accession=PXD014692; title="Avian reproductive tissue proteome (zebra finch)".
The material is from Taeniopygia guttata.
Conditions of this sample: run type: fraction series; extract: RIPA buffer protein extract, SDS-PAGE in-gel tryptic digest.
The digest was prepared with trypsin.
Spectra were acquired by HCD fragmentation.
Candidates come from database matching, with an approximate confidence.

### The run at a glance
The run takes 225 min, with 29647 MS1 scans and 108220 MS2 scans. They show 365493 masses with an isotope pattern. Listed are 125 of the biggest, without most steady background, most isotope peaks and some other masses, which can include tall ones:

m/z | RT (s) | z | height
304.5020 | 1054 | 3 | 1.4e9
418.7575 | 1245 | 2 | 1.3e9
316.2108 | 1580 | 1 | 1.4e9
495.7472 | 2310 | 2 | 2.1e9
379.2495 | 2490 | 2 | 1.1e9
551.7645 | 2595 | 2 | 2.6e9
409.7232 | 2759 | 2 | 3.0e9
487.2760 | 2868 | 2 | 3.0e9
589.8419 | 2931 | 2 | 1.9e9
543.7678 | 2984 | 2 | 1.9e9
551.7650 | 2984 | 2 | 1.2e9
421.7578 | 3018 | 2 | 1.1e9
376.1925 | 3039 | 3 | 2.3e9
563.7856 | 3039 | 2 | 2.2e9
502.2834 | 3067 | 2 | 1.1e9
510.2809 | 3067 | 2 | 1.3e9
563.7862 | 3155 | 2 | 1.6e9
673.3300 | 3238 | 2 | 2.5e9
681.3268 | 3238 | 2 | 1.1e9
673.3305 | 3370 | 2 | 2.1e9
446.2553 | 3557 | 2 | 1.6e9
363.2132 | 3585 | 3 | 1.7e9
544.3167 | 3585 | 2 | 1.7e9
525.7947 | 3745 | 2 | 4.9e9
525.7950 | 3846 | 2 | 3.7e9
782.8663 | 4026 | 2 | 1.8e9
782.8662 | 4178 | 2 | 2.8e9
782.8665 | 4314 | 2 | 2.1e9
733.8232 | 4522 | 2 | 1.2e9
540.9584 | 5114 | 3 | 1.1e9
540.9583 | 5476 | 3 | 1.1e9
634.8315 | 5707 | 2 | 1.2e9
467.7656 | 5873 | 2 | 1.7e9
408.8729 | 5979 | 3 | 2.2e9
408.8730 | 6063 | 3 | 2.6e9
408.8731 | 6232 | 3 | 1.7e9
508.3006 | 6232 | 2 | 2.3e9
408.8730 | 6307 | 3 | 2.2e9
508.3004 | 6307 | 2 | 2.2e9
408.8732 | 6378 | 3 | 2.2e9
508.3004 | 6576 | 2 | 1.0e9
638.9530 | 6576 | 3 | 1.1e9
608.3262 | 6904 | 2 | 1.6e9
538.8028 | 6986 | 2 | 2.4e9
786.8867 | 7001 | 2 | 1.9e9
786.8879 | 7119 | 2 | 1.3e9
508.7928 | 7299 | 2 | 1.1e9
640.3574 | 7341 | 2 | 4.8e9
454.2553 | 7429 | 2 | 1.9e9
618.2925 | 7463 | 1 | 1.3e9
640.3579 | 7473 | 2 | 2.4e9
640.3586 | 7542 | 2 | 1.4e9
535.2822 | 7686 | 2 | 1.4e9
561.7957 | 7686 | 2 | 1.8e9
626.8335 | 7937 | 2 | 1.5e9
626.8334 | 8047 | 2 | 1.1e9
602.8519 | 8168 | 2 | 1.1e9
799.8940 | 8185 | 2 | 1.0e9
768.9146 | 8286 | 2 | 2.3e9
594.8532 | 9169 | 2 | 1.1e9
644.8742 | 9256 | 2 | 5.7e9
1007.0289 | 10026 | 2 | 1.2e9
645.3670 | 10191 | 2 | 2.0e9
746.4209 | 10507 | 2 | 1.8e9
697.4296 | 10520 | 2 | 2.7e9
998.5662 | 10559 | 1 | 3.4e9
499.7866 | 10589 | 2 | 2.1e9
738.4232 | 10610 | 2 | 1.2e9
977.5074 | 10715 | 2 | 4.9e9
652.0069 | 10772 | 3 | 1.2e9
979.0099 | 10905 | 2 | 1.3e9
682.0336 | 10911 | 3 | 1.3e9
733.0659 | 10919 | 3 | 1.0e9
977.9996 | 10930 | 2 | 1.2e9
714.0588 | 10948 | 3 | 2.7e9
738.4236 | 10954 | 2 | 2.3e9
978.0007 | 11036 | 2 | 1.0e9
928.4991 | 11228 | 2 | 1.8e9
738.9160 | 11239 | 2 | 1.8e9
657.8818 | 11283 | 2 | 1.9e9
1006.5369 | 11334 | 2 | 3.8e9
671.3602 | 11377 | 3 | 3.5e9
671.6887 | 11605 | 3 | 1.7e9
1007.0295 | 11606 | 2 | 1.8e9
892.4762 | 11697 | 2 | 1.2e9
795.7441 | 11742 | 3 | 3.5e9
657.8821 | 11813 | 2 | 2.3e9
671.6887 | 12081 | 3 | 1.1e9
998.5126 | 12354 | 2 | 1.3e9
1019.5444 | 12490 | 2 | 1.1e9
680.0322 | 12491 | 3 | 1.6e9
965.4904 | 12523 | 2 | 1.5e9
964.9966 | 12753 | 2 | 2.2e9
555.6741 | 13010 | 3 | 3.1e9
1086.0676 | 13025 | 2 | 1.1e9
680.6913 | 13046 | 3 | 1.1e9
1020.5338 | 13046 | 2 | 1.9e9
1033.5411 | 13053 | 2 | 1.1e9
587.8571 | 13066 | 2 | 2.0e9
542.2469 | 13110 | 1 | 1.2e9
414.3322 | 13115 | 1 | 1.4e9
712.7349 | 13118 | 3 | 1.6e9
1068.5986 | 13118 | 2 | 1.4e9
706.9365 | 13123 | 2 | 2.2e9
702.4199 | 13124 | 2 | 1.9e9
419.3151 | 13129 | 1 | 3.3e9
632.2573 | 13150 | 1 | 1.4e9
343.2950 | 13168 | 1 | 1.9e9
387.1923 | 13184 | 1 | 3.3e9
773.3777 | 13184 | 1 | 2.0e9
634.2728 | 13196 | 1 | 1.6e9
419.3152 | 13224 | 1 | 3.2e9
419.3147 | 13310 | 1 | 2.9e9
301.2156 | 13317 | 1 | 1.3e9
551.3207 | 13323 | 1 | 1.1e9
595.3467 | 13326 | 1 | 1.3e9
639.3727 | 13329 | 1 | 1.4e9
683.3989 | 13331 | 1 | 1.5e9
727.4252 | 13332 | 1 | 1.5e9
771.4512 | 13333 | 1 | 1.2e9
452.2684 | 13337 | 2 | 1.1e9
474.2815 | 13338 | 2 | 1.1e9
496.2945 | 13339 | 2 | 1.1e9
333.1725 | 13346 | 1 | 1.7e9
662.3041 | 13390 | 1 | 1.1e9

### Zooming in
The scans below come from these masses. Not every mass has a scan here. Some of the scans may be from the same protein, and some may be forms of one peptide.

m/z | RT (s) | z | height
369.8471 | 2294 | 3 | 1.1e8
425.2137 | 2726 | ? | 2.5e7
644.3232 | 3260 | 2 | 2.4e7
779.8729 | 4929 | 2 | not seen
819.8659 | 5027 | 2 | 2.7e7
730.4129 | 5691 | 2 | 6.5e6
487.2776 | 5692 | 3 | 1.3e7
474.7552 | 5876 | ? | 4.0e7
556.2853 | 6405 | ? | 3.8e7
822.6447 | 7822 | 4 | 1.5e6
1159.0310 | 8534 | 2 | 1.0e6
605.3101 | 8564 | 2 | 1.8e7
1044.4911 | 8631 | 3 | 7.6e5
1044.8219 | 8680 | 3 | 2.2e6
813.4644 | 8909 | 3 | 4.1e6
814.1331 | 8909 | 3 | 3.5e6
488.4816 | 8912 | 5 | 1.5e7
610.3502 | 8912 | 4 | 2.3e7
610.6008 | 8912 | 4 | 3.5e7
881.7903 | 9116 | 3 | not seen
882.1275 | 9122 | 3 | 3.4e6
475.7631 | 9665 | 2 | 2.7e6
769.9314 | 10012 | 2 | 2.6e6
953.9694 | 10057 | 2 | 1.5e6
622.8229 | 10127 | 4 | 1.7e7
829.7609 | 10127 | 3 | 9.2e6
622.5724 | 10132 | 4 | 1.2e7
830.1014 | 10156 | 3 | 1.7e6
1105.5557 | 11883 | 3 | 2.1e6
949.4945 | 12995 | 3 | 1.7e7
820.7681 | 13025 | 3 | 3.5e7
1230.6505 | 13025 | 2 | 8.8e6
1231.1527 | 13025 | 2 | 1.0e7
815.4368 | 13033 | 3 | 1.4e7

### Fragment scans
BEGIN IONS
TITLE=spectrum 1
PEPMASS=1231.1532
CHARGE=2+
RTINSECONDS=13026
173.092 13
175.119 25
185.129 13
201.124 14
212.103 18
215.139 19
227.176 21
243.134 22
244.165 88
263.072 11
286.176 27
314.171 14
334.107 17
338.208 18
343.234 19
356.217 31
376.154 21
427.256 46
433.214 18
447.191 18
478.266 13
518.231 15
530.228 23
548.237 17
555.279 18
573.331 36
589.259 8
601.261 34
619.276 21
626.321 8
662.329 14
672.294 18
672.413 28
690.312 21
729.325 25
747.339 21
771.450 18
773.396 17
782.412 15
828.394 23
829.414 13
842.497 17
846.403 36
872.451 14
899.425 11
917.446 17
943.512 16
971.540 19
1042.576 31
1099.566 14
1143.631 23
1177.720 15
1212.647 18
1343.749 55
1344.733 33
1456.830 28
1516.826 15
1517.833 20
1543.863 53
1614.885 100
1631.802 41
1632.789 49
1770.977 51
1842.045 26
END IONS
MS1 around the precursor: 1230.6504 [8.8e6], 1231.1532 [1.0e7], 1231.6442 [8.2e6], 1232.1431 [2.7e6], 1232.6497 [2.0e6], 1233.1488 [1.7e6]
ID: TALM(ox)DAAGVASLLSTAEAVVTEVPK picked at isotope +1
Estimated confidence: near certain
Source protein: 60 kDa heat shock protein, mitochondrial (HSPD1, H0ZJV4)
Peak identities: 173.09 -> b2, 185.13 -> AL internal, 201.12 -> SL internal, 227.18 -> LL internal, 244.17 -> y2, 263.07 -> M(ox)D internal, 286.18 -> b3, 334.11 -> M(ox)DA internal, 343.23 -> y3, 376.15 -> LM(ox)D internal, 433.21 -> b4, 447.19 -> ALM(ox)D internal, 530.23 -> b5-H2O, 548.24 -> b5, 555.28 -> b6-CH4SO, 573.33 -> y5, 601.26 -> b6-H2O, 619.28 -> b6, 672.29 -> b7-H2O, 690.31 -> b7, 729.33 -> b8-H2O, 747.34 -> b8, 771.45 -> y7, 828.39 -> b9-H2O, 842.50 -> y8, 846.40 -> b9, 899.43 -> b10-H2O, 917.45 -> b10, 971.54 -> y9, 1042.58 -> y10, 1099.57 -> b12-H2O, 1143.63 -> y11, 1212.65 -> b13-H2O, 1343.75 -> y13, 1456.83 -> y14, 1543.86 -> y15, 1614.89 -> y16, 1770.98 -> y18, 1842.05 -> y19

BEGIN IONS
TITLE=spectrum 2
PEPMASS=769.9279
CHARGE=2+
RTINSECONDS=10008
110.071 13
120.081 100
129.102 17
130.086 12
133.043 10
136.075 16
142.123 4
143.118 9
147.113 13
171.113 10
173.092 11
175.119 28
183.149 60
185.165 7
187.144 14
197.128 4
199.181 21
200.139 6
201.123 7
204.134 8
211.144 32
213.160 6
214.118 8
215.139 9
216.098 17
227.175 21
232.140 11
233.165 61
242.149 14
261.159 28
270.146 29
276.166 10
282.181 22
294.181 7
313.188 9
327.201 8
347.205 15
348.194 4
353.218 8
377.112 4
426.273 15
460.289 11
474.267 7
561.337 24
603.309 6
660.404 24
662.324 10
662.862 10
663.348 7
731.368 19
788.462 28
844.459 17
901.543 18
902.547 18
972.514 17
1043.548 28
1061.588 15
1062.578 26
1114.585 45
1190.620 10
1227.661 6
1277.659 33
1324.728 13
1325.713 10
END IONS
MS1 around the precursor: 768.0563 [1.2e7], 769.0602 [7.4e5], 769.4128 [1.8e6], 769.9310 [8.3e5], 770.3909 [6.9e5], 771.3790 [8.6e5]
ID: LTPIAAQLQELEGR
Estimated confidence: near certain
Source protein: Cytochrome P450 family 20 subfamily A member 1 (LOC101233247, H0ZHG2)
Peak identities: 175.12 -> y1, 187.14 -> a2, 197.13 -> b2-H2O, 215.14 -> b2, 232.14 -> y2, 282.18 -> PIA internal, 294.18 -> b3-H2O, 313.19 -> AQL internal, 353.22 -> PIAA internal, 474.27 -> y4, 603.31 -> y5, 662.86 -> y12²⁺, 731.37 -> y6, 844.46 -> y7, 972.51 -> y8, 1043.55 -> y9, 1114.59 -> y10, 1227.66 -> y11, 1324.73 -> y12

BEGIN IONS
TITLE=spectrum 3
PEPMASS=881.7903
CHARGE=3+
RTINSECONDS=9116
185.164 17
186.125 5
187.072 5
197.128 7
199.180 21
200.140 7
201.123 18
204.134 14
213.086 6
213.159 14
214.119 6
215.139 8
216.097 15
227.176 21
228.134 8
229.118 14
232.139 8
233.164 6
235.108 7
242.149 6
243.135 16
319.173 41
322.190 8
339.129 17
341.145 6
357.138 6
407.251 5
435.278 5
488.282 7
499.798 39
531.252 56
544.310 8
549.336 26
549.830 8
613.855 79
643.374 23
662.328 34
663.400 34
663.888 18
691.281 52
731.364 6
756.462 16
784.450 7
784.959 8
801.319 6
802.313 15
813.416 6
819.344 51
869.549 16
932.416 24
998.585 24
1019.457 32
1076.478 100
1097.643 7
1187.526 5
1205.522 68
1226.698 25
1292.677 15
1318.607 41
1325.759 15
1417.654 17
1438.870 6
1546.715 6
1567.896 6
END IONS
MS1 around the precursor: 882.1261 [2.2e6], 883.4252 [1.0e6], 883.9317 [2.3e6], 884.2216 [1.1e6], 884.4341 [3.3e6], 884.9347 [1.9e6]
ID: RLHHVLLEVEVLEGSLQC(cam)PDSGR
Estimated confidence: near certain
Source protein: Multifunctional methyltransferase subunit TRM112-like protein (TRMT112, A0A674GIX6)
Peak identities: 185.16 -> VL-CO internal, 187.07 -> EG internal, 199.18 -> LL-CO internal, 201.12 -> SL internal, 213.09 -> PD internal, 213.16 -> VL internal, 215.14 -> LE-CO internal, 227.18 -> LL internal, 229.12 -> EV internal, 232.14 -> y2, 242.15 -> LQ internal, 243.14 -> LE internal, 319.17 -> y3, 322.19 -> b5²⁺, 357.14 -> PDSG internal, 407.25 -> b3, 435.28 -> b7²⁺, 499.80 -> b8²⁺, 531.25 -> y5, 544.31 -> b4, 549.34 -> b9²⁺, 613.86 -> b10²⁺, 643.37 -> b5, 691.28 -> y6, 756.46 -> b6, 784.45 -> b13²⁺, 801.32 -> y7-H2O, 802.31 -> y7-NH3, 819.34 -> y7, 869.55 -> b7, 932.42 -> y8, 998.59 -> b8, 1019.46 -> y9, 1076.48 -> y10, 1097.64 -> b9, 1187.53 -> y11-H2O, 1205.52 -> y11, 1226.70 -> b10, 1318.61 -> y12, 1325.76 -> b11, 1417.65 -> y13, 1438.87 -> b12, 1546.72 -> y14, 1567.90 -> b13

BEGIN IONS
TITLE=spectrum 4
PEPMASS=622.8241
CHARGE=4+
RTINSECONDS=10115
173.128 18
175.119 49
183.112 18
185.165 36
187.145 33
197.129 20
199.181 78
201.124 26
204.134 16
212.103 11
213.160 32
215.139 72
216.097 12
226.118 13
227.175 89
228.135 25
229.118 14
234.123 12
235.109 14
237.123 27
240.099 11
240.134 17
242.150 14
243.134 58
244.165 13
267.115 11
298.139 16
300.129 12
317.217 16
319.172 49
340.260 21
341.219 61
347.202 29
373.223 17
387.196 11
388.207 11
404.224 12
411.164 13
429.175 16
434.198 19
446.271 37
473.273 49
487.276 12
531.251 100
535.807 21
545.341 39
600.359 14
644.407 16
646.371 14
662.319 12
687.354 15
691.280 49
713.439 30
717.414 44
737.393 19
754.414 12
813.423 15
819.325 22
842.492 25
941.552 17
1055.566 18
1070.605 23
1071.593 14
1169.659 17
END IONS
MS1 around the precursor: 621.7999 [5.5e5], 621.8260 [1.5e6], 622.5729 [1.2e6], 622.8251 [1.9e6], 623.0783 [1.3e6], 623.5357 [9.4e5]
ID: LHHVLLEVEVLEGSLQC(cam)PDSGR picked at isotope +1
Estimated confidence: near certain
Source protein: Multifunctional methyltransferase subunit TRM112-like protein (TRMT112, A0A674GIX6)
Peak identities: 175.12 -> y1, 319.17 -> y3, 388.21 -> b3, 434.20 -> y4, 487.28 -> b4, 531.25 -> y5, 535.81 -> b9²⁺, 600.36 -> b5, 691.28 -> y6, 713.44 -> b6, 842.49 -> b7, 941.55 -> b8, 1070.61 -> b9, 1169.66 -> b10

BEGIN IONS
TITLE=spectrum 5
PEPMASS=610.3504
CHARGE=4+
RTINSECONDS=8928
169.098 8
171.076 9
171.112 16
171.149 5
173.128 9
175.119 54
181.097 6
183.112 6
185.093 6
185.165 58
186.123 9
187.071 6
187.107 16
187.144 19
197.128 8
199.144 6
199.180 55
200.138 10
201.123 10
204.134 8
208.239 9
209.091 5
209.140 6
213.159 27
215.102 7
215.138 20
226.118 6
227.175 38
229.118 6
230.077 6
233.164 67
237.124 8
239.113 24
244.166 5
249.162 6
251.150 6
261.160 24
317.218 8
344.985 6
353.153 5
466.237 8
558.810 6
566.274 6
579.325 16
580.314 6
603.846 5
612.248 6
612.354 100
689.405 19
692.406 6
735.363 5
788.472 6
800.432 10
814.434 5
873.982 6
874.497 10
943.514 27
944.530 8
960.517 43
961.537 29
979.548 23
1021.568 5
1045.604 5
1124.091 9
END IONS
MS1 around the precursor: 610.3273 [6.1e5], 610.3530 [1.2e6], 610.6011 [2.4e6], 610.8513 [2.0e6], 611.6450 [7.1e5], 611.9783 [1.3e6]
ID: LLTHNLLSSHVPGLRPGGGFPLR
Estimated confidence: very likely
Source protein: Multifunctional methyltransferase subunit TRM112-like protein (TRMT112, A0A674GIX6)
Peak identities: 175.12 -> y1, 199.18 -> a2, 227.18 -> b2, 466.24 -> LTHN internal, 558.81 -> b10²⁺, 579.33 -> b5, 603.85 -> y12-NH3²⁺, 612.35 -> y12²⁺, 692.41 -> b6, 788.47 -> b7-NH3, 800.43 -> y8, 873.98 -> y17²⁺, 961.54 -> b9-H2O, 979.55 -> b9

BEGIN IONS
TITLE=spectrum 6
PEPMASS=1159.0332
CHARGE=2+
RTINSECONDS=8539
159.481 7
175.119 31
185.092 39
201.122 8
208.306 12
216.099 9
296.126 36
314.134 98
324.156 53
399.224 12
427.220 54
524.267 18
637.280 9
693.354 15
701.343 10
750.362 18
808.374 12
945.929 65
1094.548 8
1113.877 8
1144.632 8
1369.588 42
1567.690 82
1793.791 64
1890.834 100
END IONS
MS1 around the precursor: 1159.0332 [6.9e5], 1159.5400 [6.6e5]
ID: PSELPPEPTPGYEDDEEFLR
Estimated confidence: very likely
Source protein: Multifunctional methyltransferase subunit TRM112-like protein (TRMT112, A0A674GIX6)
Peak identities: 175.12 -> y1, 185.09 -> b2, 296.13 -> b3-H2O, 314.13 -> b3, 324.16 -> PPE internal, 399.22 -> a4, 427.22 -> b4, 524.27 -> b5, 693.35 -> y5, 750.36 -> b7, 808.37 -> y6, 945.93 -> y16²⁺, 1369.59 -> y11, 1567.69 -> y13, 1793.79 -> y15, 1890.83 -> y16

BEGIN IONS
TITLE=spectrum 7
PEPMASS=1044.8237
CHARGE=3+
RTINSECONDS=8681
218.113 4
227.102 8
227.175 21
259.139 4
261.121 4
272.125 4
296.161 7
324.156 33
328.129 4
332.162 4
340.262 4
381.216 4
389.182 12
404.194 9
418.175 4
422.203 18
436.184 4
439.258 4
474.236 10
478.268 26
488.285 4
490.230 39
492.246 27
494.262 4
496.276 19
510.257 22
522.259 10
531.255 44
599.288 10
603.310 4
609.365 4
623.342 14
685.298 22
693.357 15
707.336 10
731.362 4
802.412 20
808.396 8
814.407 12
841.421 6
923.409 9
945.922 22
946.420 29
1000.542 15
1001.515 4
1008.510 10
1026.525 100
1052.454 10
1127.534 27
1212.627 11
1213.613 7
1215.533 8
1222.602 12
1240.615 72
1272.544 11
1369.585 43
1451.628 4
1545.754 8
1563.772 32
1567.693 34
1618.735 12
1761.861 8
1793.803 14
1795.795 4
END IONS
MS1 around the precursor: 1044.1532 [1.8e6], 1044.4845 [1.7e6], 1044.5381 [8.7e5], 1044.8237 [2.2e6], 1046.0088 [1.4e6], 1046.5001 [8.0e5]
ID: EAAESLGRPSELPPEPTPGYEDDEEFLR picked at isotope +2
Estimated confidence: very likely
Source protein: Multifunctional methyltransferase subunit TRM112-like protein (TRMT112, A0A674GIX6)
Peak identities: 272.13 -> b3, 296.16 -> PTP internal, 324.16 -> PPE internal, 522.26 -> PPEPT internal, 685.30 -> y11²⁺, 693.36 -> y5, 808.40 -> y6, 814.41 -> b8, 923.41 -> y7, 945.92 -> y16²⁺, 946.42 -> y16²⁺ iso1, 1052.45 -> y8, 1127.53 -> b11, 1212.63 -> a12, 1215.53 -> y9, 1222.60 -> b12-H2O, 1240.62 -> b12, 1272.54 -> y10, 1369.59 -> y11, 1545.75 -> b15-H2O, 1563.77 -> b15, 1567.69 -> y13, 1761.86 -> b17, 1793.80 -> y15

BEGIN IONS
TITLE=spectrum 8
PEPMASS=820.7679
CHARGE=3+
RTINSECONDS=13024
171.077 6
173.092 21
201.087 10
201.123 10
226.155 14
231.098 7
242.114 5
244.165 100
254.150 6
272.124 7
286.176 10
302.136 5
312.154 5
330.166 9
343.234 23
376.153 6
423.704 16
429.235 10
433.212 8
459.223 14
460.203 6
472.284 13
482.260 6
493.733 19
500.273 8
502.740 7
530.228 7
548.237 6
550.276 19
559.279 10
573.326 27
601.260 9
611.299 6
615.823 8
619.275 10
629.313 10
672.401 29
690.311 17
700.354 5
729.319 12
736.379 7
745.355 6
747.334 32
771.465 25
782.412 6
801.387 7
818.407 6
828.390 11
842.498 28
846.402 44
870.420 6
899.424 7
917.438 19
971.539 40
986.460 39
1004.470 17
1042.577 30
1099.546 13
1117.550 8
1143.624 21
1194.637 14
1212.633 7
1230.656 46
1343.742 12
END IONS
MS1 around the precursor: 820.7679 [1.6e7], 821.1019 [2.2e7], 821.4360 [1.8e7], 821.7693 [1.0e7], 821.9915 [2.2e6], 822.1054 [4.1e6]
ID: TALM(ox)DAAGVASLLSTAEAVVTEVPK
Estimated confidence: near certain
Source protein: 60 kDa heat shock protein, mitochondrial (HSPD1, H0ZJV4)
Peak identities: 173.09 -> b2, 201.09 -> AE internal, 201.12 -> SL internal, 226.16 -> y2-H2O, 231.10 -> TE internal, 244.17 -> y2, 272.12 -> AEA internal, 286.18 -> b3, 302.14 -> TAE internal, 312.15 -> VTE-H2O internal, 330.17 -> VTE internal, 343.23 -> y3, 376.15 -> LM(ox)D internal, 429.24 -> VVTE internal, 433.21 -> b4, 530.23 -> b5-H2O, 548.24 -> b5, 573.33 -> y5, 601.26 -> b6-H2O, 619.28 -> b6, 690.31 -> b7, 729.32 -> b8-H2O, 747.33 -> b8, 771.47 -> y7, 818.41 -> a9, 828.39 -> b9-H2O, 842.50 -> y8, 846.40 -> b9, 899.42 -> b10-H2O, 917.44 -> b10, 971.54 -> y9, 986.46 -> b11-H2O, 1004.47 -> b11, 1042.58 -> y10, 1099.55 -> b12-H2O, 1117.55 -> b12, 1143.62 -> y11, 1212.63 -> b13-H2O, 1230.66 -> prec²⁺, 1343.74 -> y13

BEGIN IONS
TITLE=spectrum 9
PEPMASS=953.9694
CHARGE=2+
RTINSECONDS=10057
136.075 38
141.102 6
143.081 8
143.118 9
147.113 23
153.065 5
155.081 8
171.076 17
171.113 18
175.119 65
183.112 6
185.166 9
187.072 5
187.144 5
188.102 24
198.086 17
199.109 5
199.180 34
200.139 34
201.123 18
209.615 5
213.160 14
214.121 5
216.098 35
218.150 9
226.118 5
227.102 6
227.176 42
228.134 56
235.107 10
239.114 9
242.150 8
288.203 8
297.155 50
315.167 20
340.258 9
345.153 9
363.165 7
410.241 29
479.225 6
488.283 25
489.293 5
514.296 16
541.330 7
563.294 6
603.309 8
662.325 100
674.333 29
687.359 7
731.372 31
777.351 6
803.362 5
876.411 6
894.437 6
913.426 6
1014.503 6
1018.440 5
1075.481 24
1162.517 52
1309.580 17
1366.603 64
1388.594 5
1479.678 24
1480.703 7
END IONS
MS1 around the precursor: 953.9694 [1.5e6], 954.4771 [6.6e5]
ID: NLSLLGFSGSQEC(cam)PELR
Estimated confidence: near certain
Source protein: Cytochrome P450 family 20 subfamily A member 1 (LOC101233247, H0ZHG2)
Peak identities: 143.12 -> LG-CO internal, 171.11 -> LG internal, 175.12 -> y1, 183.11 -> LS-H2O internal, 188.10 -> SQ-CO internal, 198.09 -> SQ-H2O internal, 199.11 -> PE-CO internal, 199.18 -> LL-CO internal, 200.14 -> a2, 201.12 -> LS internal, 216.10 -> SQ internal, 227.10 -> PE internal, 227.18 -> LL internal, 228.13 -> b2, 235.11 -> FS internal, 288.20 -> y2, 297.16 -> b3-H2O, 315.17 -> b3, 410.24 -> b4-H2O, 514.30 -> y4, 541.33 -> b5, 674.33 -> y5, 803.36 -> y6, 913.43 -> y7-H2O, 1075.48 -> y9, 1162.52 -> y10, 1309.58 -> y11, 1366.60 -> y12, 1479.68 -> y13

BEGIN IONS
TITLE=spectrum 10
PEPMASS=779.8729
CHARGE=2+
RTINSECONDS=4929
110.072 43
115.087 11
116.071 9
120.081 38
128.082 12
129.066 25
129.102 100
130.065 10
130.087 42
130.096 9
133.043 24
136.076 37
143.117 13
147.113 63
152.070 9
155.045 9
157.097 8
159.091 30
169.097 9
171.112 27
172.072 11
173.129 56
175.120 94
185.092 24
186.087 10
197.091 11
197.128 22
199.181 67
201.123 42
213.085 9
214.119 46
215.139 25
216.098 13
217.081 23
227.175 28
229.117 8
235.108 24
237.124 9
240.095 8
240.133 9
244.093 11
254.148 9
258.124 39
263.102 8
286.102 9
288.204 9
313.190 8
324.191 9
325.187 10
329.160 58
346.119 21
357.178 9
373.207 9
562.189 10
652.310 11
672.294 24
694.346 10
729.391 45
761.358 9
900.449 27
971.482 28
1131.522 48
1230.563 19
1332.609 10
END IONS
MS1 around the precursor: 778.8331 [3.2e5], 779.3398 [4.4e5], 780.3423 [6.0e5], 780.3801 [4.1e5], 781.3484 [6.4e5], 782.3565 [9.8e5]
ID: WAAVC(cam)AGNPTNEIR
Estimated confidence: near certain
Source protein: Leukocyte cell derived chemotaxin 2 (LECT2, H0YSK8)
Peak identities: 133.04 -> immonium C(cam), 159.09 -> immonium W, 175.12 -> y1, 258.12 -> b2, 288.20 -> y2, 329.16 -> b3, 357.18 -> NEI internal, 729.39 -> y6, 900.45 -> y8, 971.48 -> y9, 1131.52 -> y10

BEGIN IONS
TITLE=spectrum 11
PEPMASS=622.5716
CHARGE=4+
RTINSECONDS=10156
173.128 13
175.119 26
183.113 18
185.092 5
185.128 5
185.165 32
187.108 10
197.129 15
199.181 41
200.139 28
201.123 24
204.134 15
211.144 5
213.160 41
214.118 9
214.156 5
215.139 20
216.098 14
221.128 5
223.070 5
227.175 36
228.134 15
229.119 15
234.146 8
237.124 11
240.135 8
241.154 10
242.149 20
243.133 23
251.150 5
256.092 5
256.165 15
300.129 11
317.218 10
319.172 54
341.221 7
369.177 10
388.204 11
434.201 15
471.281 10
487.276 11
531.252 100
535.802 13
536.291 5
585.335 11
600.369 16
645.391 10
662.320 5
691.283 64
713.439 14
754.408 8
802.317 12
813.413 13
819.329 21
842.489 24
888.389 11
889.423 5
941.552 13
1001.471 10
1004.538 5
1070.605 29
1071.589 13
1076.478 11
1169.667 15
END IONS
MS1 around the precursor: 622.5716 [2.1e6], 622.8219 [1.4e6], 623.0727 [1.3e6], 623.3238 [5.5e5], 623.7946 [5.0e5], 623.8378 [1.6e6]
Relative to scan 3, the neutral mass is about 156.09 Da lighter. Recurring here: that scan's y3, y5, y6, y7 and y10. Moved by the same mass, divided by the ion's charge: that scan's b5 to 487.28 (b4 here), b6 to 600.37 (b5 here), b8 to 842.49 (b7 here), b9 to 941.55 (b8 here), b9²⁺ to 471.28 (b8²⁺ here).
ID: LHHVLLEVEVLEGSLQC(cam)PDSGR
Estimated confidence: near certain
Source protein: Multifunctional methyltransferase subunit TRM112-like protein (TRMT112, A0A674GIX6)
Peak identities: 173.13 -> SL-CO internal, 175.12 -> y1, 183.11 -> SL-H2O internal, 185.17 -> VL-CO internal, 199.18 -> LL-CO internal, 201.12 -> SL internal, 213.16 -> VL internal, 214.16 -> LQ-CO internal, 215.14 -> LE-CO internal, 227.18 -> LL internal, 229.12 -> EV internal, 242.15 -> LQ internal, 243.13 -> LE internal, 251.15 -> b2, 319.17 -> y3, 388.20 -> b3, 434.20 -> y4, 471.28 -> b8²⁺, 487.28 -> b4, 531.25 -> y5, 535.80 -> b9²⁺, 585.34 -> b10²⁺, 600.37 -> b5, 691.28 -> y6, 713.44 -> b6, 802.32 -> y7-NH3, 819.33 -> y7, 842.49 -> b7, 941.55 -> b8, 1070.61 -> b9, 1076.48 -> y10, 1169.67 -> b10

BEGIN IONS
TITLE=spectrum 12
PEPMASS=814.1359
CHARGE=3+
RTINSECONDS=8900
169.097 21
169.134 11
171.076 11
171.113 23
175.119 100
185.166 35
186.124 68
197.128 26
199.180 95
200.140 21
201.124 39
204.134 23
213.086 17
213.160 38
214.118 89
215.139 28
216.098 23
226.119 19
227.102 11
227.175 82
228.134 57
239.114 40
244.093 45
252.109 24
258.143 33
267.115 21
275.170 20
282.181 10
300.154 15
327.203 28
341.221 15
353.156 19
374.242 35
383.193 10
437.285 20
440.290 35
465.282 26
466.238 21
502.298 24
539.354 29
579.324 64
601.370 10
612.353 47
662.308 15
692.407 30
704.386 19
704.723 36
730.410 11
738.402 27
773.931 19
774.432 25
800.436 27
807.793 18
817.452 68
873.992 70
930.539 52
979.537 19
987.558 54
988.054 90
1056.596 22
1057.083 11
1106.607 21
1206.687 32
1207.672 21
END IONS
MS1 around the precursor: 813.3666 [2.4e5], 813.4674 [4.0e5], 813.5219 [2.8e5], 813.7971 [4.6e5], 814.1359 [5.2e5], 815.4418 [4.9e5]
ID: LLTHNLLSSHVPGLRPGGGFPLR picked at isotope +2
Estimated confidence: very likely
Source protein: Multifunctional methyltransferase subunit TRM112-like protein (TRMT112, A0A674GIX6)
Peak identities: 175.12 -> y1, 199.18 -> a2, 227.18 -> b2, 341.22 -> NLL internal, 353.16 -> THN internal, 437.29 -> a4, 465.28 -> b4, 466.24 -> LTHN internal, 579.32 -> b5, 612.35 -> y12²⁺, 692.41 -> b6, 730.41 -> y14²⁺, 773.93 -> y15²⁺, 774.43 -> y15²⁺ iso1, 800.44 -> y8, 807.79 -> prec-NH3³⁺, 817.45 -> y16²⁺, 873.99 -> y17²⁺, 930.54 -> y18²⁺, 987.56 -> y19²⁺, 988.05 -> y19²⁺ iso1, 1106.61 -> y21²⁺, 1206.69 -> y12-NH3

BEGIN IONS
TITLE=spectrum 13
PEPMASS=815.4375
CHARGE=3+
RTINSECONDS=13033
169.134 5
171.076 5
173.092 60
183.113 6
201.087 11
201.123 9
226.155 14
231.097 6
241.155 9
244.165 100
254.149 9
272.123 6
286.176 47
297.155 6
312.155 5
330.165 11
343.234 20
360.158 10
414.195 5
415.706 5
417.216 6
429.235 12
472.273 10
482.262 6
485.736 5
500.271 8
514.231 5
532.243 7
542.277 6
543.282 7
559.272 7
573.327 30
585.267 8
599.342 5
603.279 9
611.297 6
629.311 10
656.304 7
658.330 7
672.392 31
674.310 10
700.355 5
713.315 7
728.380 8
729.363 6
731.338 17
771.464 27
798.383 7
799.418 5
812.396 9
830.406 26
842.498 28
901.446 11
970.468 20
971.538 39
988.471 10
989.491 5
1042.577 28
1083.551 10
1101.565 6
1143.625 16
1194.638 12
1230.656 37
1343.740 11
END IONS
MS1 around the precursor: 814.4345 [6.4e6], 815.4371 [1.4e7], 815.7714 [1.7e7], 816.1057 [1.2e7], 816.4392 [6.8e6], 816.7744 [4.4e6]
Relative to scan 8, the neutral mass is about 15.99 Da lighter. Shared peaks include scan 8's y3, y5, y7, y8, y9, y10, y11 and y13. Moved by the same mass: that scan's b4 to 417.22, b5 to 532.24, b6 to 603.28, b8 to 731.34, b9 to 830.41.
ID: TALMDAAGVASLLSTAEAVVTEVPK
Estimated confidence: near certain
Source protein: 60 kDa heat shock protein, mitochondrial (HSPD1, H0ZJV4)
Peak identities: 173.09 -> b2, 183.11 -> SL-H2O internal, 201.09 -> AE internal, 201.12 -> SL internal, 226.16 -> y2-H2O, 231.10 -> TE internal, 244.17 -> y2, 272.12 -> AEA internal, 286.18 -> b3, 312.16 -> VTE-H2O internal, 330.17 -> VTE internal, 343.23 -> y3, 360.16 -> LMD internal, 417.22 -> b4, 429.24 -> VVTE internal, 472.27 -> y4, 514.23 -> b5-H2O, 532.24 -> b5, 573.33 -> y5, 585.27 -> b6-H2O, 603.28 -> b6, 656.30 -> b7-H2O, 672.39 -> y6, 731.34 -> b8, 771.46 -> y7, 812.40 -> b9-H2O, 830.41 -> b9, 842.50 -> y8, 901.45 -> b10, 970.47 -> b11-H2O, 971.54 -> y9, 988.47 -> b11, 1042.58 -> y10, 1083.55 -> b12-H2O, 1101.57 -> b12, 1143.63 -> y11, 1230.66 -> y12, 1343.74 -> y13

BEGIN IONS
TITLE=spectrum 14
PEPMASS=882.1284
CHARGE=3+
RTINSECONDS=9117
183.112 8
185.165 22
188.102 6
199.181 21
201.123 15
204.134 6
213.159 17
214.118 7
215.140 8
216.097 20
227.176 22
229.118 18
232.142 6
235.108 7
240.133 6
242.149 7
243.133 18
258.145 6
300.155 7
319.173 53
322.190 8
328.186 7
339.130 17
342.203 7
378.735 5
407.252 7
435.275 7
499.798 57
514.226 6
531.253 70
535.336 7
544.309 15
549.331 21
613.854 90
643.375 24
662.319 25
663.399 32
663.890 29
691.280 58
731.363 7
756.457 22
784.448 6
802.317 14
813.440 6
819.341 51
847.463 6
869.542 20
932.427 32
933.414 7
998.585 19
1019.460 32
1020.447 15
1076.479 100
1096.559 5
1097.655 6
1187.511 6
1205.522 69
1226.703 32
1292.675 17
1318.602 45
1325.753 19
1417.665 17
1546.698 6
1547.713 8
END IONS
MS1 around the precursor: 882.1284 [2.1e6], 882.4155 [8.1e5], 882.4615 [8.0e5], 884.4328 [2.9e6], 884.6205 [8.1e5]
ID: RLHHVLLEVEVLEGSLQC(cam)PDSGR picked at isotope +1
Estimated confidence: near certain
Source protein: Multifunctional methyltransferase subunit TRM112-like protein (TRMT112, A0A674GIX6)
Peak identities: 183.11 -> SL-H2O internal, 185.17 -> VL-CO internal, 199.18 -> LL-CO internal, 201.12 -> SL internal, 213.16 -> VL internal, 215.14 -> LE-CO internal, 227.18 -> LL internal, 229.12 -> EV internal, 232.14 -> y2, 240.13 -> GSL-H2O internal, 242.15 -> LQ internal, 243.13 -> LE internal, 258.15 -> GSL internal, 300.16 -> LEG internal, 319.17 -> y3, 322.19 -> b5²⁺, 328.19 -> VEV internal, 342.20 -> LEV internal, 378.74 -> b6²⁺, 407.25 -> b3, 435.28 -> b7²⁺, 499.80 -> b8²⁺, 514.23 -> y5-NH3, 531.25 -> y5, 544.31 -> b4, 549.33 -> b9²⁺, 613.85 -> b10²⁺, 643.38 -> b5, 663.40 -> b11²⁺, 691.28 -> y6, 756.46 -> b6, 784.45 -> b13²⁺, 802.32 -> y7-NH3, 819.34 -> y7, 847.46 -> b15-H2O²⁺, 869.54 -> b7, 932.43 -> y8, 998.59 -> b8, 1019.46 -> y9, 1076.48 -> y10, 1097.66 -> b9, 1187.51 -> y11-H2O, 1205.52 -> y11, 1226.70 -> b10, 1318.60 -> y12, 1325.75 -> b11, 1417.67 -> y13, 1546.70 -> y14, 1547.71 -> y14 iso1

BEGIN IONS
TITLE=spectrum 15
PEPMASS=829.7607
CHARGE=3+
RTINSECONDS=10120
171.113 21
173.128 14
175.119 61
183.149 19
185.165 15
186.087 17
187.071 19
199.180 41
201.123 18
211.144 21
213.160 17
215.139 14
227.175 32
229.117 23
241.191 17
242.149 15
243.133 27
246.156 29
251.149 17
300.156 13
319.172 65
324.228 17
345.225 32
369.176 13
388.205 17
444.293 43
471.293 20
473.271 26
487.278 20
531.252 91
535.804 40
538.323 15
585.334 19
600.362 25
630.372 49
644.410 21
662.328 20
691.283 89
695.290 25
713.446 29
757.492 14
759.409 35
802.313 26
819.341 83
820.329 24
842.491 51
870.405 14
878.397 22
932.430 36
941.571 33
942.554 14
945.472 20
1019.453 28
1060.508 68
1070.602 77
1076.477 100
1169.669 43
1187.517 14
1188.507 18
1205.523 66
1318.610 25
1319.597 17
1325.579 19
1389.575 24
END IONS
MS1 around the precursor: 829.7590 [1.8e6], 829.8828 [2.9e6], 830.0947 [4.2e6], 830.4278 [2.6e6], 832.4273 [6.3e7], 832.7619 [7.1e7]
Same neutral mass as scan 11, in a different charge state. Recurring here: scan 11's b10, b10²⁺, y1, y3, y5, y6, y7 and y10.
ID: LHHVLLEVEVLEGSLQC(cam)PDSGR
Estimated confidence: near certain
Source protein: Multifunctional methyltransferase subunit TRM112-like protein (TRMT112, A0A674GIX6)
Peak identities: 173.13 -> SL-CO internal, 175.12 -> y1, 185.17 -> VL-CO internal, 187.07 -> EG internal, 199.18 -> LL-CO internal, 201.12 -> SL internal, 213.16 -> VL internal, 215.14 -> LE-CO internal, 227.18 -> LL internal, 229.12 -> EV internal, 242.15 -> LQ internal, 243.13 -> LE internal, 251.15 -> b2, 300.16 -> LEG internal, 319.17 -> y3, 388.21 -> b3, 487.28 -> b4, 531.25 -> y5, 535.80 -> b9²⁺, 585.33 -> b10²⁺, 600.36 -> b5, 691.28 -> y6, 713.45 -> b6, 802.31 -> y7-NH3, 819.34 -> y7, 842.49 -> b7, 932.43 -> y8, 1019.45 -> y9, 1070.60 -> b9, 1076.48 -> y10, 1169.67 -> b10, 1187.52 -> y11-H2O, 1188.51 -> y11-NH3, 1205.52 -> y11, 1318.61 -> y12

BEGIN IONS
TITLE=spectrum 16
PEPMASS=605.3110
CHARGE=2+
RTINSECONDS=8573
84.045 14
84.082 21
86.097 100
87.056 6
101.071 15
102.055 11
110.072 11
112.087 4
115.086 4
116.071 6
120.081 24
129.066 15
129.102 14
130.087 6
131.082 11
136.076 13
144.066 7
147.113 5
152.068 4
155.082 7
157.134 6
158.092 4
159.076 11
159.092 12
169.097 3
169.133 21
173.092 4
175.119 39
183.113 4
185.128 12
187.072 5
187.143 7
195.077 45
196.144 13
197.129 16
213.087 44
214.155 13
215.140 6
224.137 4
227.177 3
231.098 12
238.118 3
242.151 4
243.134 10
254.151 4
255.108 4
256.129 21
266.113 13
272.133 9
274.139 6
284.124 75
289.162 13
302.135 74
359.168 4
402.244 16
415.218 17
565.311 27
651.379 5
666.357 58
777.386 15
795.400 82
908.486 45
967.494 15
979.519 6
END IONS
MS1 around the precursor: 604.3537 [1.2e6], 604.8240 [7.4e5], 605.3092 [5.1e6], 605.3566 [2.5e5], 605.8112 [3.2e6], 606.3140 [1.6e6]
ID: (ac)-TSALETYINR
Estimated confidence: near certain
Source protein: U6 snRNA-associated Sm-like protein LSm8 (LSM8, A0A674HM61)
Peak identities: 84.05 -> immonium E-H2O, 86.10 -> immonium L/I, 87.06 -> immonium N, 102.06 -> immonium E, 112.09 -> immonium R-NH3, 116.07 -> a1, 131.08 -> SA-CO internal, 136.08 -> immonium Y, 144.07 -> b1, 157.13 -> AL-CO internal, 158.09 -> y1-NH3, 159.08 -> SA internal, 175.12 -> y1, 185.13 -> AL internal, 213.09 -> b2-H2O, 215.14 -> LE-CO internal, 231.10 -> b2, 243.13 -> LE internal, 272.13 -> y2-NH3, 274.14 -> a3, 284.12 -> b3-H2O, 289.16 -> y2, 302.14 -> b3, 402.24 -> y3, 415.22 -> b4, 565.31 -> y4, 666.36 -> y5, 777.39 -> y6-H2O, 795.40 -> y6, 908.49 -> y7, 979.52 -> y8

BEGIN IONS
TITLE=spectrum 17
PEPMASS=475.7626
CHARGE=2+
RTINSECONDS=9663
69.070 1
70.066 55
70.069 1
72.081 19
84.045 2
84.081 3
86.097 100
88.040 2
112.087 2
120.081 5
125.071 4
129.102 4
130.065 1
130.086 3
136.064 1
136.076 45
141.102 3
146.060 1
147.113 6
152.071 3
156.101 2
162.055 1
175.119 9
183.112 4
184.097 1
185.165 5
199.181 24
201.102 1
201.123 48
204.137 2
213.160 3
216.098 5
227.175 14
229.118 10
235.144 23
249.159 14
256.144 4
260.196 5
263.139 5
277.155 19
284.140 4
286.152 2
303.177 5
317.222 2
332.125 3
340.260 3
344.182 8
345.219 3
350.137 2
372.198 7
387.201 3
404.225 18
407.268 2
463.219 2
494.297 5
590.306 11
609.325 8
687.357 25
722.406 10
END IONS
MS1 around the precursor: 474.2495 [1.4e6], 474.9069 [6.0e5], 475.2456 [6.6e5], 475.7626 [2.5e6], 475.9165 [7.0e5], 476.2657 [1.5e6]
ID: DLIDSFLK
Estimated confidence: very likely
Other contenders: LDLSFDIK (long shot)
Different peptides fit this precursor.
Source protein: RING-type E3 ubiquitin transferase (TRIM25, A0A674GHM3)
Peak identities (top candidate): 84.08 -> immonium K-NH3, 86.10 -> immonium L/I, 88.04 -> a1, 120.08 -> immonium F, 129.10 -> y1-H2O, 130.09 -> y1-NH3, 147.11 -> y1, 201.12 -> a2, 229.12 -> b2, 260.20 -> y2, 332.13 -> DSF-H2O internal, 350.14 -> DSF internal, 407.27 -> y3, 463.22 -> IDSF internal, 494.30 -> y4, 609.33 -> y5, 722.41 -> y6

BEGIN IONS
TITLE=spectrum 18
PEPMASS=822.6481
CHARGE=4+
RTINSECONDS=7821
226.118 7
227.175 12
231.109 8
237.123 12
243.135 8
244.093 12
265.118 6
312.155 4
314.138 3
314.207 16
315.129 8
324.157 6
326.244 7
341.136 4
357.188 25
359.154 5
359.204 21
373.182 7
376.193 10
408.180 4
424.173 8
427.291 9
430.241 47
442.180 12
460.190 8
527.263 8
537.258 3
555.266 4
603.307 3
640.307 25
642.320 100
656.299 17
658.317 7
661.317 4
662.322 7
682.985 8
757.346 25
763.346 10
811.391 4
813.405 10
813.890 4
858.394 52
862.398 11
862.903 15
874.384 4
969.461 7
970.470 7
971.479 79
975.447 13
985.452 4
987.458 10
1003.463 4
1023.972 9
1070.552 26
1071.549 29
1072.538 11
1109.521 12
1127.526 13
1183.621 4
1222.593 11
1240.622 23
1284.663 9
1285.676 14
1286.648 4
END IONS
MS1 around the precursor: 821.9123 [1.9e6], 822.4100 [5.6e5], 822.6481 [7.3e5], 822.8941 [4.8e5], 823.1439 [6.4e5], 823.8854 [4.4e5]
ID: EAAESLGRPSELPPEPTPGYEDDEEFLRR picked at isotope +1
Estimated confidence: toss-up
Source protein: Multifunctional methyltransferase subunit TRM112-like protein (TRMT112, A0A674GIX6), if the peptide is right
Peak identities: 555.27 -> b11-H2O²⁺, 682.99 -> y17³⁺, 763.35 -> y12²⁺, 862.40 -> y14²⁺, 862.90 -> y14²⁺ iso1, 975.45 -> y16²⁺, 1023.97 -> y17²⁺, 1109.52 -> b11-H2O, 1127.53 -> b11, 1222.59 -> b12-H2O, 1240.62 -> b12

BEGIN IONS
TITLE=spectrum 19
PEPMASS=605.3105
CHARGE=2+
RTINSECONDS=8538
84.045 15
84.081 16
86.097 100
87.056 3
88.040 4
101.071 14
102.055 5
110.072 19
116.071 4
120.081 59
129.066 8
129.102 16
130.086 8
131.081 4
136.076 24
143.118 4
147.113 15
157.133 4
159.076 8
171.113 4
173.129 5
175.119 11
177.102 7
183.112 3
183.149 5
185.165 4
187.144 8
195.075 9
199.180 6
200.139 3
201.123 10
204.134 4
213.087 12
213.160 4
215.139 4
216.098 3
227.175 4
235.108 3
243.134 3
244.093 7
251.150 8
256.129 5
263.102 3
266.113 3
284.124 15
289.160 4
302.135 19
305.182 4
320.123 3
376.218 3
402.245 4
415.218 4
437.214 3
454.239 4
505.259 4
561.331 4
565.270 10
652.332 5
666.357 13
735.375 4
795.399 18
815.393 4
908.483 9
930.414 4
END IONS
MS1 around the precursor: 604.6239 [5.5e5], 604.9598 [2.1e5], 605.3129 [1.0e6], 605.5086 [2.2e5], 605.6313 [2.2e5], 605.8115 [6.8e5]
The same precursor as scan 16. Shared peaks include scan 16's b3, b4, y1, y2, y3, y5, y6 and y7.
ID: (ac)-TSALETYINR
Estimated confidence: near certain
Source protein: U6 snRNA-associated Sm-like protein LSm8 (LSM8, A0A674HM61)
Peak identities: 84.05 -> immonium E-H2O, 86.10 -> immonium L/I, 87.06 -> immonium N, 102.06 -> immonium E, 116.07 -> a1, 136.08 -> immonium Y, 175.12 -> y1, 213.09 -> b2-H2O, 284.12 -> b3-H2O, 289.16 -> y2, 302.14 -> b3, 402.25 -> y3, 415.22 -> b4, 666.36 -> y5, 795.40 -> y6, 908.48 -> y7

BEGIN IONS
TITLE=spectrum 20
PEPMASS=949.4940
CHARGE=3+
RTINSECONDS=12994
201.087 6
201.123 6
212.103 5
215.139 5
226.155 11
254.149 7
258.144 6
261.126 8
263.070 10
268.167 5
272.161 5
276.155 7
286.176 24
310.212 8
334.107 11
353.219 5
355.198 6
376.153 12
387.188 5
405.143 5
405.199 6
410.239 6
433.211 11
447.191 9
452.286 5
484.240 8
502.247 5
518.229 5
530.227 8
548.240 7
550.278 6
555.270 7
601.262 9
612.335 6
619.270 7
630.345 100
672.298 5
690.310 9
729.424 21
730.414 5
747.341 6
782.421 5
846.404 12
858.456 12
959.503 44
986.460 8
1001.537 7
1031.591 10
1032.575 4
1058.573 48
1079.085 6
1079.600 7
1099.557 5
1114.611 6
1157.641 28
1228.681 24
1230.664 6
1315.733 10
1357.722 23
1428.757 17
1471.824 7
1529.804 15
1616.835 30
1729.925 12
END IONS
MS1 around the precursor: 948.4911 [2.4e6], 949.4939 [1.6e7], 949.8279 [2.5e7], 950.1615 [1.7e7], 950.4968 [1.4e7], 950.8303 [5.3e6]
Relative to scan 8, the neutral mass is about 386.18 Da heavier. Recurring here: that scan's b3, b4, b5, b6, b7, b8 and b9. Shifted by that mass: scan 8's y2 to 630.35 (y5 here), y5 to 959.50 (y8 here), y7 to 1157.64 (y10 here), y8 to 1228.68 (y11 here), y9 to 1357.72 (y12 here).
ID: TALM(ox)DAAGVASLLSTAEAVVTEVPKEEK
Estimated confidence: near certain
Source protein: 60 kDa heat shock protein, mitochondrial (HSPD1, H0ZJV4)
Peak identities: 201.09 -> AE internal, 201.12 -> SL internal, 226.16 -> PK internal, 254.15 -> ASL-H2O internal, 258.14 -> y2-H2O, 261.13 -> LM(ox) internal, 263.07 -> M(ox)D internal, 268.17 -> b3-H2O, 272.16 -> ASL internal, 276.16 -> y2, 286.18 -> b3, 334.11 -> M(ox)DA internal, 355.20 -> PKE internal, 376.15 -> LM(ox)D internal, 387.19 -> y3-H2O, 405.14 -> M(ox)DAA internal, 405.20 -> y3, 433.21 -> b4, 447.19 -> ALM(ox)D internal, 484.24 -> b5-CH4SO, 530.23 -> b5-H2O, 548.24 -> b5, 601.26 -> b6-H2O, 612.34 -> y5-H2O, 619.27 -> b6, 630.35 -> y5, 672.30 -> b7-H2O, 690.31 -> b7, 747.34 -> b8, 846.40 -> b9, 858.46 -> y7, 959.50 -> y8, 986.46 -> b11-H2O, 1058.57 -> y9, 1079.09 -> y21²⁺, 1114.61 -> y22²⁺, 1157.64 -> y10, 1228.68 -> y11, 1357.72 -> y12, 1428.76 -> y13, 1529.80 -> y14, 1616.84 -> y15, 1729.93 -> y16

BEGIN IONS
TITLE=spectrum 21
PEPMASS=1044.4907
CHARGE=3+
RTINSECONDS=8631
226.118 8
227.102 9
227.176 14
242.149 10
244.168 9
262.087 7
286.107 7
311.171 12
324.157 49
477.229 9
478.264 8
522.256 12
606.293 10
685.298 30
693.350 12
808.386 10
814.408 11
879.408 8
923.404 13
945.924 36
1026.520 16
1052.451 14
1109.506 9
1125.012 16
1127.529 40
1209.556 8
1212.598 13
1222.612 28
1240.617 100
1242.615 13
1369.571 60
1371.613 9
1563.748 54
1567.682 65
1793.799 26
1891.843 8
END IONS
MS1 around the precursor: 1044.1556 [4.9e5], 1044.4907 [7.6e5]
ID: EAAESLGRPSELPPEPTPGYEDDEEFLR picked at isotope +1
Estimated confidence: very likely
Source protein: Multifunctional methyltransferase subunit TRM112-like protein (TRMT112, A0A674GIX6)
Peak identities: 227.10 -> PE internal, 324.16 -> PPE internal, 522.26 -> PPEPT internal, 685.30 -> y11²⁺, 693.35 -> y5, 808.39 -> y6, 814.41 -> b8, 923.40 -> y7, 945.92 -> y16²⁺, 1052.45 -> y8, 1109.51 -> b11-H2O, 1127.53 -> b11, 1222.61 -> b12-H2O, 1240.62 -> b12, 1369.57 -> y11, 1563.75 -> b15, 1567.68 -> y13, 1793.80 -> y15

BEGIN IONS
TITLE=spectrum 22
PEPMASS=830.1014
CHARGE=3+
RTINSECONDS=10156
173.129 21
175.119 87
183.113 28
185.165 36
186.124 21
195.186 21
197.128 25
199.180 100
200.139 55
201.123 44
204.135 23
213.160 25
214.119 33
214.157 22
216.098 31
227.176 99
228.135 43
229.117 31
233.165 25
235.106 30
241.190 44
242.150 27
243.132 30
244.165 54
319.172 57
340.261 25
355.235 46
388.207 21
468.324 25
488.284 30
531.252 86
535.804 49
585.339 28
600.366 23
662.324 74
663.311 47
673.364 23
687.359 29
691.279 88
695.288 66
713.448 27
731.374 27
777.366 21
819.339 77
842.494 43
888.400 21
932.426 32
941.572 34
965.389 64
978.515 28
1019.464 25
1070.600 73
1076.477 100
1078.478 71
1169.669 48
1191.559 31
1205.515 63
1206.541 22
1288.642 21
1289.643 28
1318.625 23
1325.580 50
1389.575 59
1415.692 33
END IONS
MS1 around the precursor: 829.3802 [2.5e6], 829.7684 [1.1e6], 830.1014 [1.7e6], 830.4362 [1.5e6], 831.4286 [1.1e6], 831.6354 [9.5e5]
ID: LHHVLLEVEVLEGSLQC(cam)PDSGR picked at isotope +1
Estimated confidence: very likely
Source protein: Multifunctional methyltransferase subunit TRM112-like protein (TRMT112, A0A674GIX6)
Peak identities: 175.12 -> y1, 319.17 -> y3, 388.21 -> b3, 531.25 -> y5, 535.80 -> b9²⁺, 585.34 -> b10²⁺, 600.37 -> b5, 691.28 -> y6, 713.45 -> b6, 819.34 -> y7, 842.49 -> b7, 932.43 -> y8, 941.57 -> b8, 1019.46 -> y9, 1070.60 -> b9, 1076.48 -> y10, 1169.67 -> b10, 1205.52 -> y11, 1318.63 -> y12

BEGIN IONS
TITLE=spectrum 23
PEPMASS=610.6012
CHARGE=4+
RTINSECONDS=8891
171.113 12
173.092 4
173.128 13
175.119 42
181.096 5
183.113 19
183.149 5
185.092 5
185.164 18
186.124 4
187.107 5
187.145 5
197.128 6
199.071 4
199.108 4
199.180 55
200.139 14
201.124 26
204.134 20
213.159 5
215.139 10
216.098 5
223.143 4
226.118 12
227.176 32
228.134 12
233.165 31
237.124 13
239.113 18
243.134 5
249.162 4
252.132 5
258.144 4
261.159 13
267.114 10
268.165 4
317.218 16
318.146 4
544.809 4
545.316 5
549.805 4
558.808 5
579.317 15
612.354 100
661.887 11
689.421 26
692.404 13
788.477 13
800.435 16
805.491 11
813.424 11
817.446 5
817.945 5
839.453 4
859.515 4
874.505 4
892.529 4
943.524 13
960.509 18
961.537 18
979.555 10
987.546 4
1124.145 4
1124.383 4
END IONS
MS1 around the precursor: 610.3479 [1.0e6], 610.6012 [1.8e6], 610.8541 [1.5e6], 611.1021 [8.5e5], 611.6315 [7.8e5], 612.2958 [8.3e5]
ID: LLTHNLLSSHVPGLRPGGGFPLR picked at isotope +1
Estimated confidence: near certain
Source protein: Multifunctional methyltransferase subunit TRM112-like protein (TRMT112, A0A674GIX6)
Peak identities: 171.11 -> GL internal, 173.13 -> LS-CO internal, 175.12 -> y1, 183.11 -> LS-H2O internal, 187.15 -> LT-CO internal, 197.13 -> VP internal, 199.18 -> a2, 200.14 -> NL-CO internal, 201.12 -> LS internal, 215.14 -> LT internal, 227.18 -> b2, 228.13 -> NL internal, 239.11 -> TH internal, 268.17 -> PGL internal, 549.81 -> b10-H2O²⁺, 558.81 -> b10²⁺, 579.32 -> b5, 612.35 -> y12²⁺, 661.89 -> y13²⁺, 692.40 -> b6, 788.48 -> b7-NH3, 800.44 -> y8, 805.49 -> b7, 817.45 -> y16²⁺, 817.95 -> y16²⁺ iso1, 874.51 -> b8-H2O, 892.53 -> b8, 961.54 -> b9-H2O, 979.56 -> b9, 987.55 -> y19²⁺, 1124.15 -> b22-NH3²⁺

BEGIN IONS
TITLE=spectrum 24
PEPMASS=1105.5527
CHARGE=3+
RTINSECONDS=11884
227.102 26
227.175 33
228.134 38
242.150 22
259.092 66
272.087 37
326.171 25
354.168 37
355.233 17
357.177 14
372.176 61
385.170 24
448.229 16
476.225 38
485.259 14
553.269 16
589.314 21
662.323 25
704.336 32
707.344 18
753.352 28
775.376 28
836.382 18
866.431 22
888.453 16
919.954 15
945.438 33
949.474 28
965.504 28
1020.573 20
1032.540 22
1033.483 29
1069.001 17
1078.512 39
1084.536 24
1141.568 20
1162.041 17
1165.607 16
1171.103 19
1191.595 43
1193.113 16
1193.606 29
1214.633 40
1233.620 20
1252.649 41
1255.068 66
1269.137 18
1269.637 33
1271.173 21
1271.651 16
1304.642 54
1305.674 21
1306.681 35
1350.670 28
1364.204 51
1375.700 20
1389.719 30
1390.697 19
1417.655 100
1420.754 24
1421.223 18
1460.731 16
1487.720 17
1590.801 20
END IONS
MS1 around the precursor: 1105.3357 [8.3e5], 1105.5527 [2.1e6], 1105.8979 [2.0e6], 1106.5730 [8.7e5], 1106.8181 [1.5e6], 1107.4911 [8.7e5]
ID: EELLQYAANITLDYNTAHSTVVLAENYTR picked at isotope +2
Estimated confidence: very likely
Other contenders: EELLQ(deam)YAANITLDYNTAHSTVVLAENYTR picked at isotope +1 (long shot)
Either deamidation, or the instrument picked a heavier isotope.
Source protein: RING-type E3 ubiquitin transferase (TRIM25, A0A674GHM3)
Peak identities (top candidate): 259.09 -> b2, 354.17 -> b3-H2O, 355.23 -> LLQ internal, 372.18 -> b3, 485.26 -> b4, 553.27 -> y4, 753.35 -> y6, 866.43 -> y7, 919.95 -> y16²⁺, 965.50 -> y8, 1084.54 -> y19²⁺, 1165.61 -> y10, 1233.62 -> y22²⁺, 1252.65 -> y11, 1269.14 -> y23²⁺, 1269.64 -> y23²⁺ iso1, 1271.65 -> b23-H2O²⁺, 1350.67 -> y24²⁺, 1389.72 -> y12, 1460.73 -> y13

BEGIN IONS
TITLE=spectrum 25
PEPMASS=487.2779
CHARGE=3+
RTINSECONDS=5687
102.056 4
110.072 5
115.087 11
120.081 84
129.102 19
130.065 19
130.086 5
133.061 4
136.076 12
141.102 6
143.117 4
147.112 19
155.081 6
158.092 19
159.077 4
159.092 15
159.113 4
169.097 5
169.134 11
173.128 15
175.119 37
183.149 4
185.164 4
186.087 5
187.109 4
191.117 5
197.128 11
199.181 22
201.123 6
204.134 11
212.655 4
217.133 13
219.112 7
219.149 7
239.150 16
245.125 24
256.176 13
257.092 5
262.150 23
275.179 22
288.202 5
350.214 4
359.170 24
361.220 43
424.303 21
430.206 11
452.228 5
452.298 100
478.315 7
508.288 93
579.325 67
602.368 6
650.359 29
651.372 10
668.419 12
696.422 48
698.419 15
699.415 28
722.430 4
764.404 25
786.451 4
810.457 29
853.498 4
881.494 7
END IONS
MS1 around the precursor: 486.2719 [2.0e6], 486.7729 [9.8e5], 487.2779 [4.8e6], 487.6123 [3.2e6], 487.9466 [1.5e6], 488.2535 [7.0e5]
ID: VRPVPFNAAFVSR
Estimated confidence: near certain
Source protein: Multifunctional methyltransferase subunit TRM112-like protein (TRMT112, A0A674GIX6)
Peak identities: 120.08 -> b2-NH3²⁺, 158.09 -> y1-NH3, 159.11 -> VS-CO internal, 169.10 -> VS-H2O internal, 169.13 -> PV-CO internal, 175.12 -> y1, 186.09 -> NA internal, 187.11 -> VS internal, 191.12 -> AF-CO internal, 197.13 -> PV internal, 219.11 -> AF internal, 239.15 -> b2-NH3, 245.13 -> y2-NH3, 256.18 -> b2, 262.15 -> y2, 275.18 -> b5²⁺, 359.17 -> PFN internal, 361.22 -> y3, 424.30 -> a4, 430.21 -> PFNA internal, 452.30 -> b4, 508.29 -> y4, 579.33 -> y5, 650.36 -> y6, 696.42 -> b6, 764.40 -> y7, 810.46 -> b7, 853.50 -> a8, 881.49 -> b8

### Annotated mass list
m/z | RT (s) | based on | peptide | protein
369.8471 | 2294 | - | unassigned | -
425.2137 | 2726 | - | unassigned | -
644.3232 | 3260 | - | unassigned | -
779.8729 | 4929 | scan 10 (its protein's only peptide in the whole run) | WAAVC(cam)AGNPTNEIR | LECT2 (rests on one peptide)
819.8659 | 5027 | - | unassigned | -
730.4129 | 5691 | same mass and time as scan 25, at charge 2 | VRPVPFNAAFVSR | TRMT112
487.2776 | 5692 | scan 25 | VRPVPFNAAFVSR | TRMT112
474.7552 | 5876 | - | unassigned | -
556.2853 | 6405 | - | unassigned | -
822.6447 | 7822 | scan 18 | EAAESLGRPSELPPEPTPGYEDDEEFLRR picked at isotope +1 (uncertain) | TRMT112, if the peptide is right
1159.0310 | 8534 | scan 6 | PSELPPEPTPGYEDDEEFLR | TRMT112
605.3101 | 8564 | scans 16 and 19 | (ac)-TSALETYINR | LSM8
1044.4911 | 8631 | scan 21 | EAAESLGRPSELPPEPTPGYEDDEEFLR picked at isotope +1 | TRMT112
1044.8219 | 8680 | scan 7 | EAAESLGRPSELPPEPTPGYEDDEEFLR picked at isotope +2 | TRMT112
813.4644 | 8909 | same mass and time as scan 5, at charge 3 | LLTHNLLSSHVPGLRPGGGFPLR | TRMT112
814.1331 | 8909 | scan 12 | LLTHNLLSSHVPGLRPGGGFPLR picked at isotope +2 | TRMT112
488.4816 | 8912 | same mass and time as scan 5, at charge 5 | LLTHNLLSSHVPGLRPGGGFPLR | TRMT112
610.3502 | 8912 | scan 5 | LLTHNLLSSHVPGLRPGGGFPLR | TRMT112
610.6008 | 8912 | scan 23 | LLTHNLLSSHVPGLRPGGGFPLR picked at isotope +1 | TRMT112
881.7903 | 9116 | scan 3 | RLHHVLLEVEVLEGSLQC(cam)PDSGR | TRMT112
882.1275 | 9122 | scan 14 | RLHHVLLEVEVLEGSLQC(cam)PDSGR picked at isotope +1 | TRMT112
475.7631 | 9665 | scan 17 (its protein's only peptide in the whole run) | DLIDSFLK | TRIM25 (rests on one peptide)
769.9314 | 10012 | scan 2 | LTPIAAQLQELEGR | Cytochrome P450 family 20 subfamily A member 1 (H0ZHG2)
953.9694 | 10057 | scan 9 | NLSLLGFSGSQEC(cam)PELR | Cytochrome P450 family 20 subfamily A member 1 (H0ZHG2)
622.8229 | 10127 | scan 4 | LHHVLLEVEVLEGSLQC(cam)PDSGR picked at isotope +1 | TRMT112
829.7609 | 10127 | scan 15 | LHHVLLEVEVLEGSLQC(cam)PDSGR | TRMT112
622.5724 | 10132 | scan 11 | LHHVLLEVEVLEGSLQC(cam)PDSGR | TRMT112
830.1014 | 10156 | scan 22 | LHHVLLEVEVLEGSLQC(cam)PDSGR picked at isotope +1 | TRMT112
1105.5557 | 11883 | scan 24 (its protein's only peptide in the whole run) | EELLQYAANITLDYNTAHSTVVLAENYTR picked at isotope +2 | TRIM25 (rests on one peptide)
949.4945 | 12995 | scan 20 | TALM(ox)DAAGVASLLSTAEAVVTEVPKEEK | HSPD1
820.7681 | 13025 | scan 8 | TALM(ox)DAAGVASLLSTAEAVVTEVPK | HSPD1
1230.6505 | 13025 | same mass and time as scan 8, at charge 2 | TALM(ox)DAAGVASLLSTAEAVVTEVPK | HSPD1
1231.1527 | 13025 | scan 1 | TALM(ox)DAAGVASLLSTAEAVVTEVPK picked at isotope +1 | HSPD1
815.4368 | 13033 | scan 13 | TALMDAAGVASLLSTAEAVVTEVPK | HSPD1

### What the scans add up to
- Scans 1, 8, 13 and 20: 2 peptides of 60 kDa heat shock protein, mitochondrial (HSPD1, H0ZJV4). These scans cover residues 527-554 of its 573 residues.
- Scans 2 and 9: 2 peptides of Cytochrome P450 family 20 subfamily A member 1 (LOC101233247, H0ZHG2). These scans cover residues 340-353 and 398-414 of its 463 residues.
- Scans 3, 4, 5, 6, 7, 11, 12, 14, 15, 21, 22, 23 and 25: 6 peptides of Multifunctional methyltransferase subunit TRM112-like protein (TRMT112, A0A674GIX6). These scans cover residues 3-25, 33-45 and 57-107 of its 125 residues. Scan 18 may belong here too.
- Scans 17 and 24: 2 peptides of RING-type E3 ubiquitin transferase (TRIM25, A0A674GHM3). These scans cover residues 446-453 and 457-485 of its 638 residues.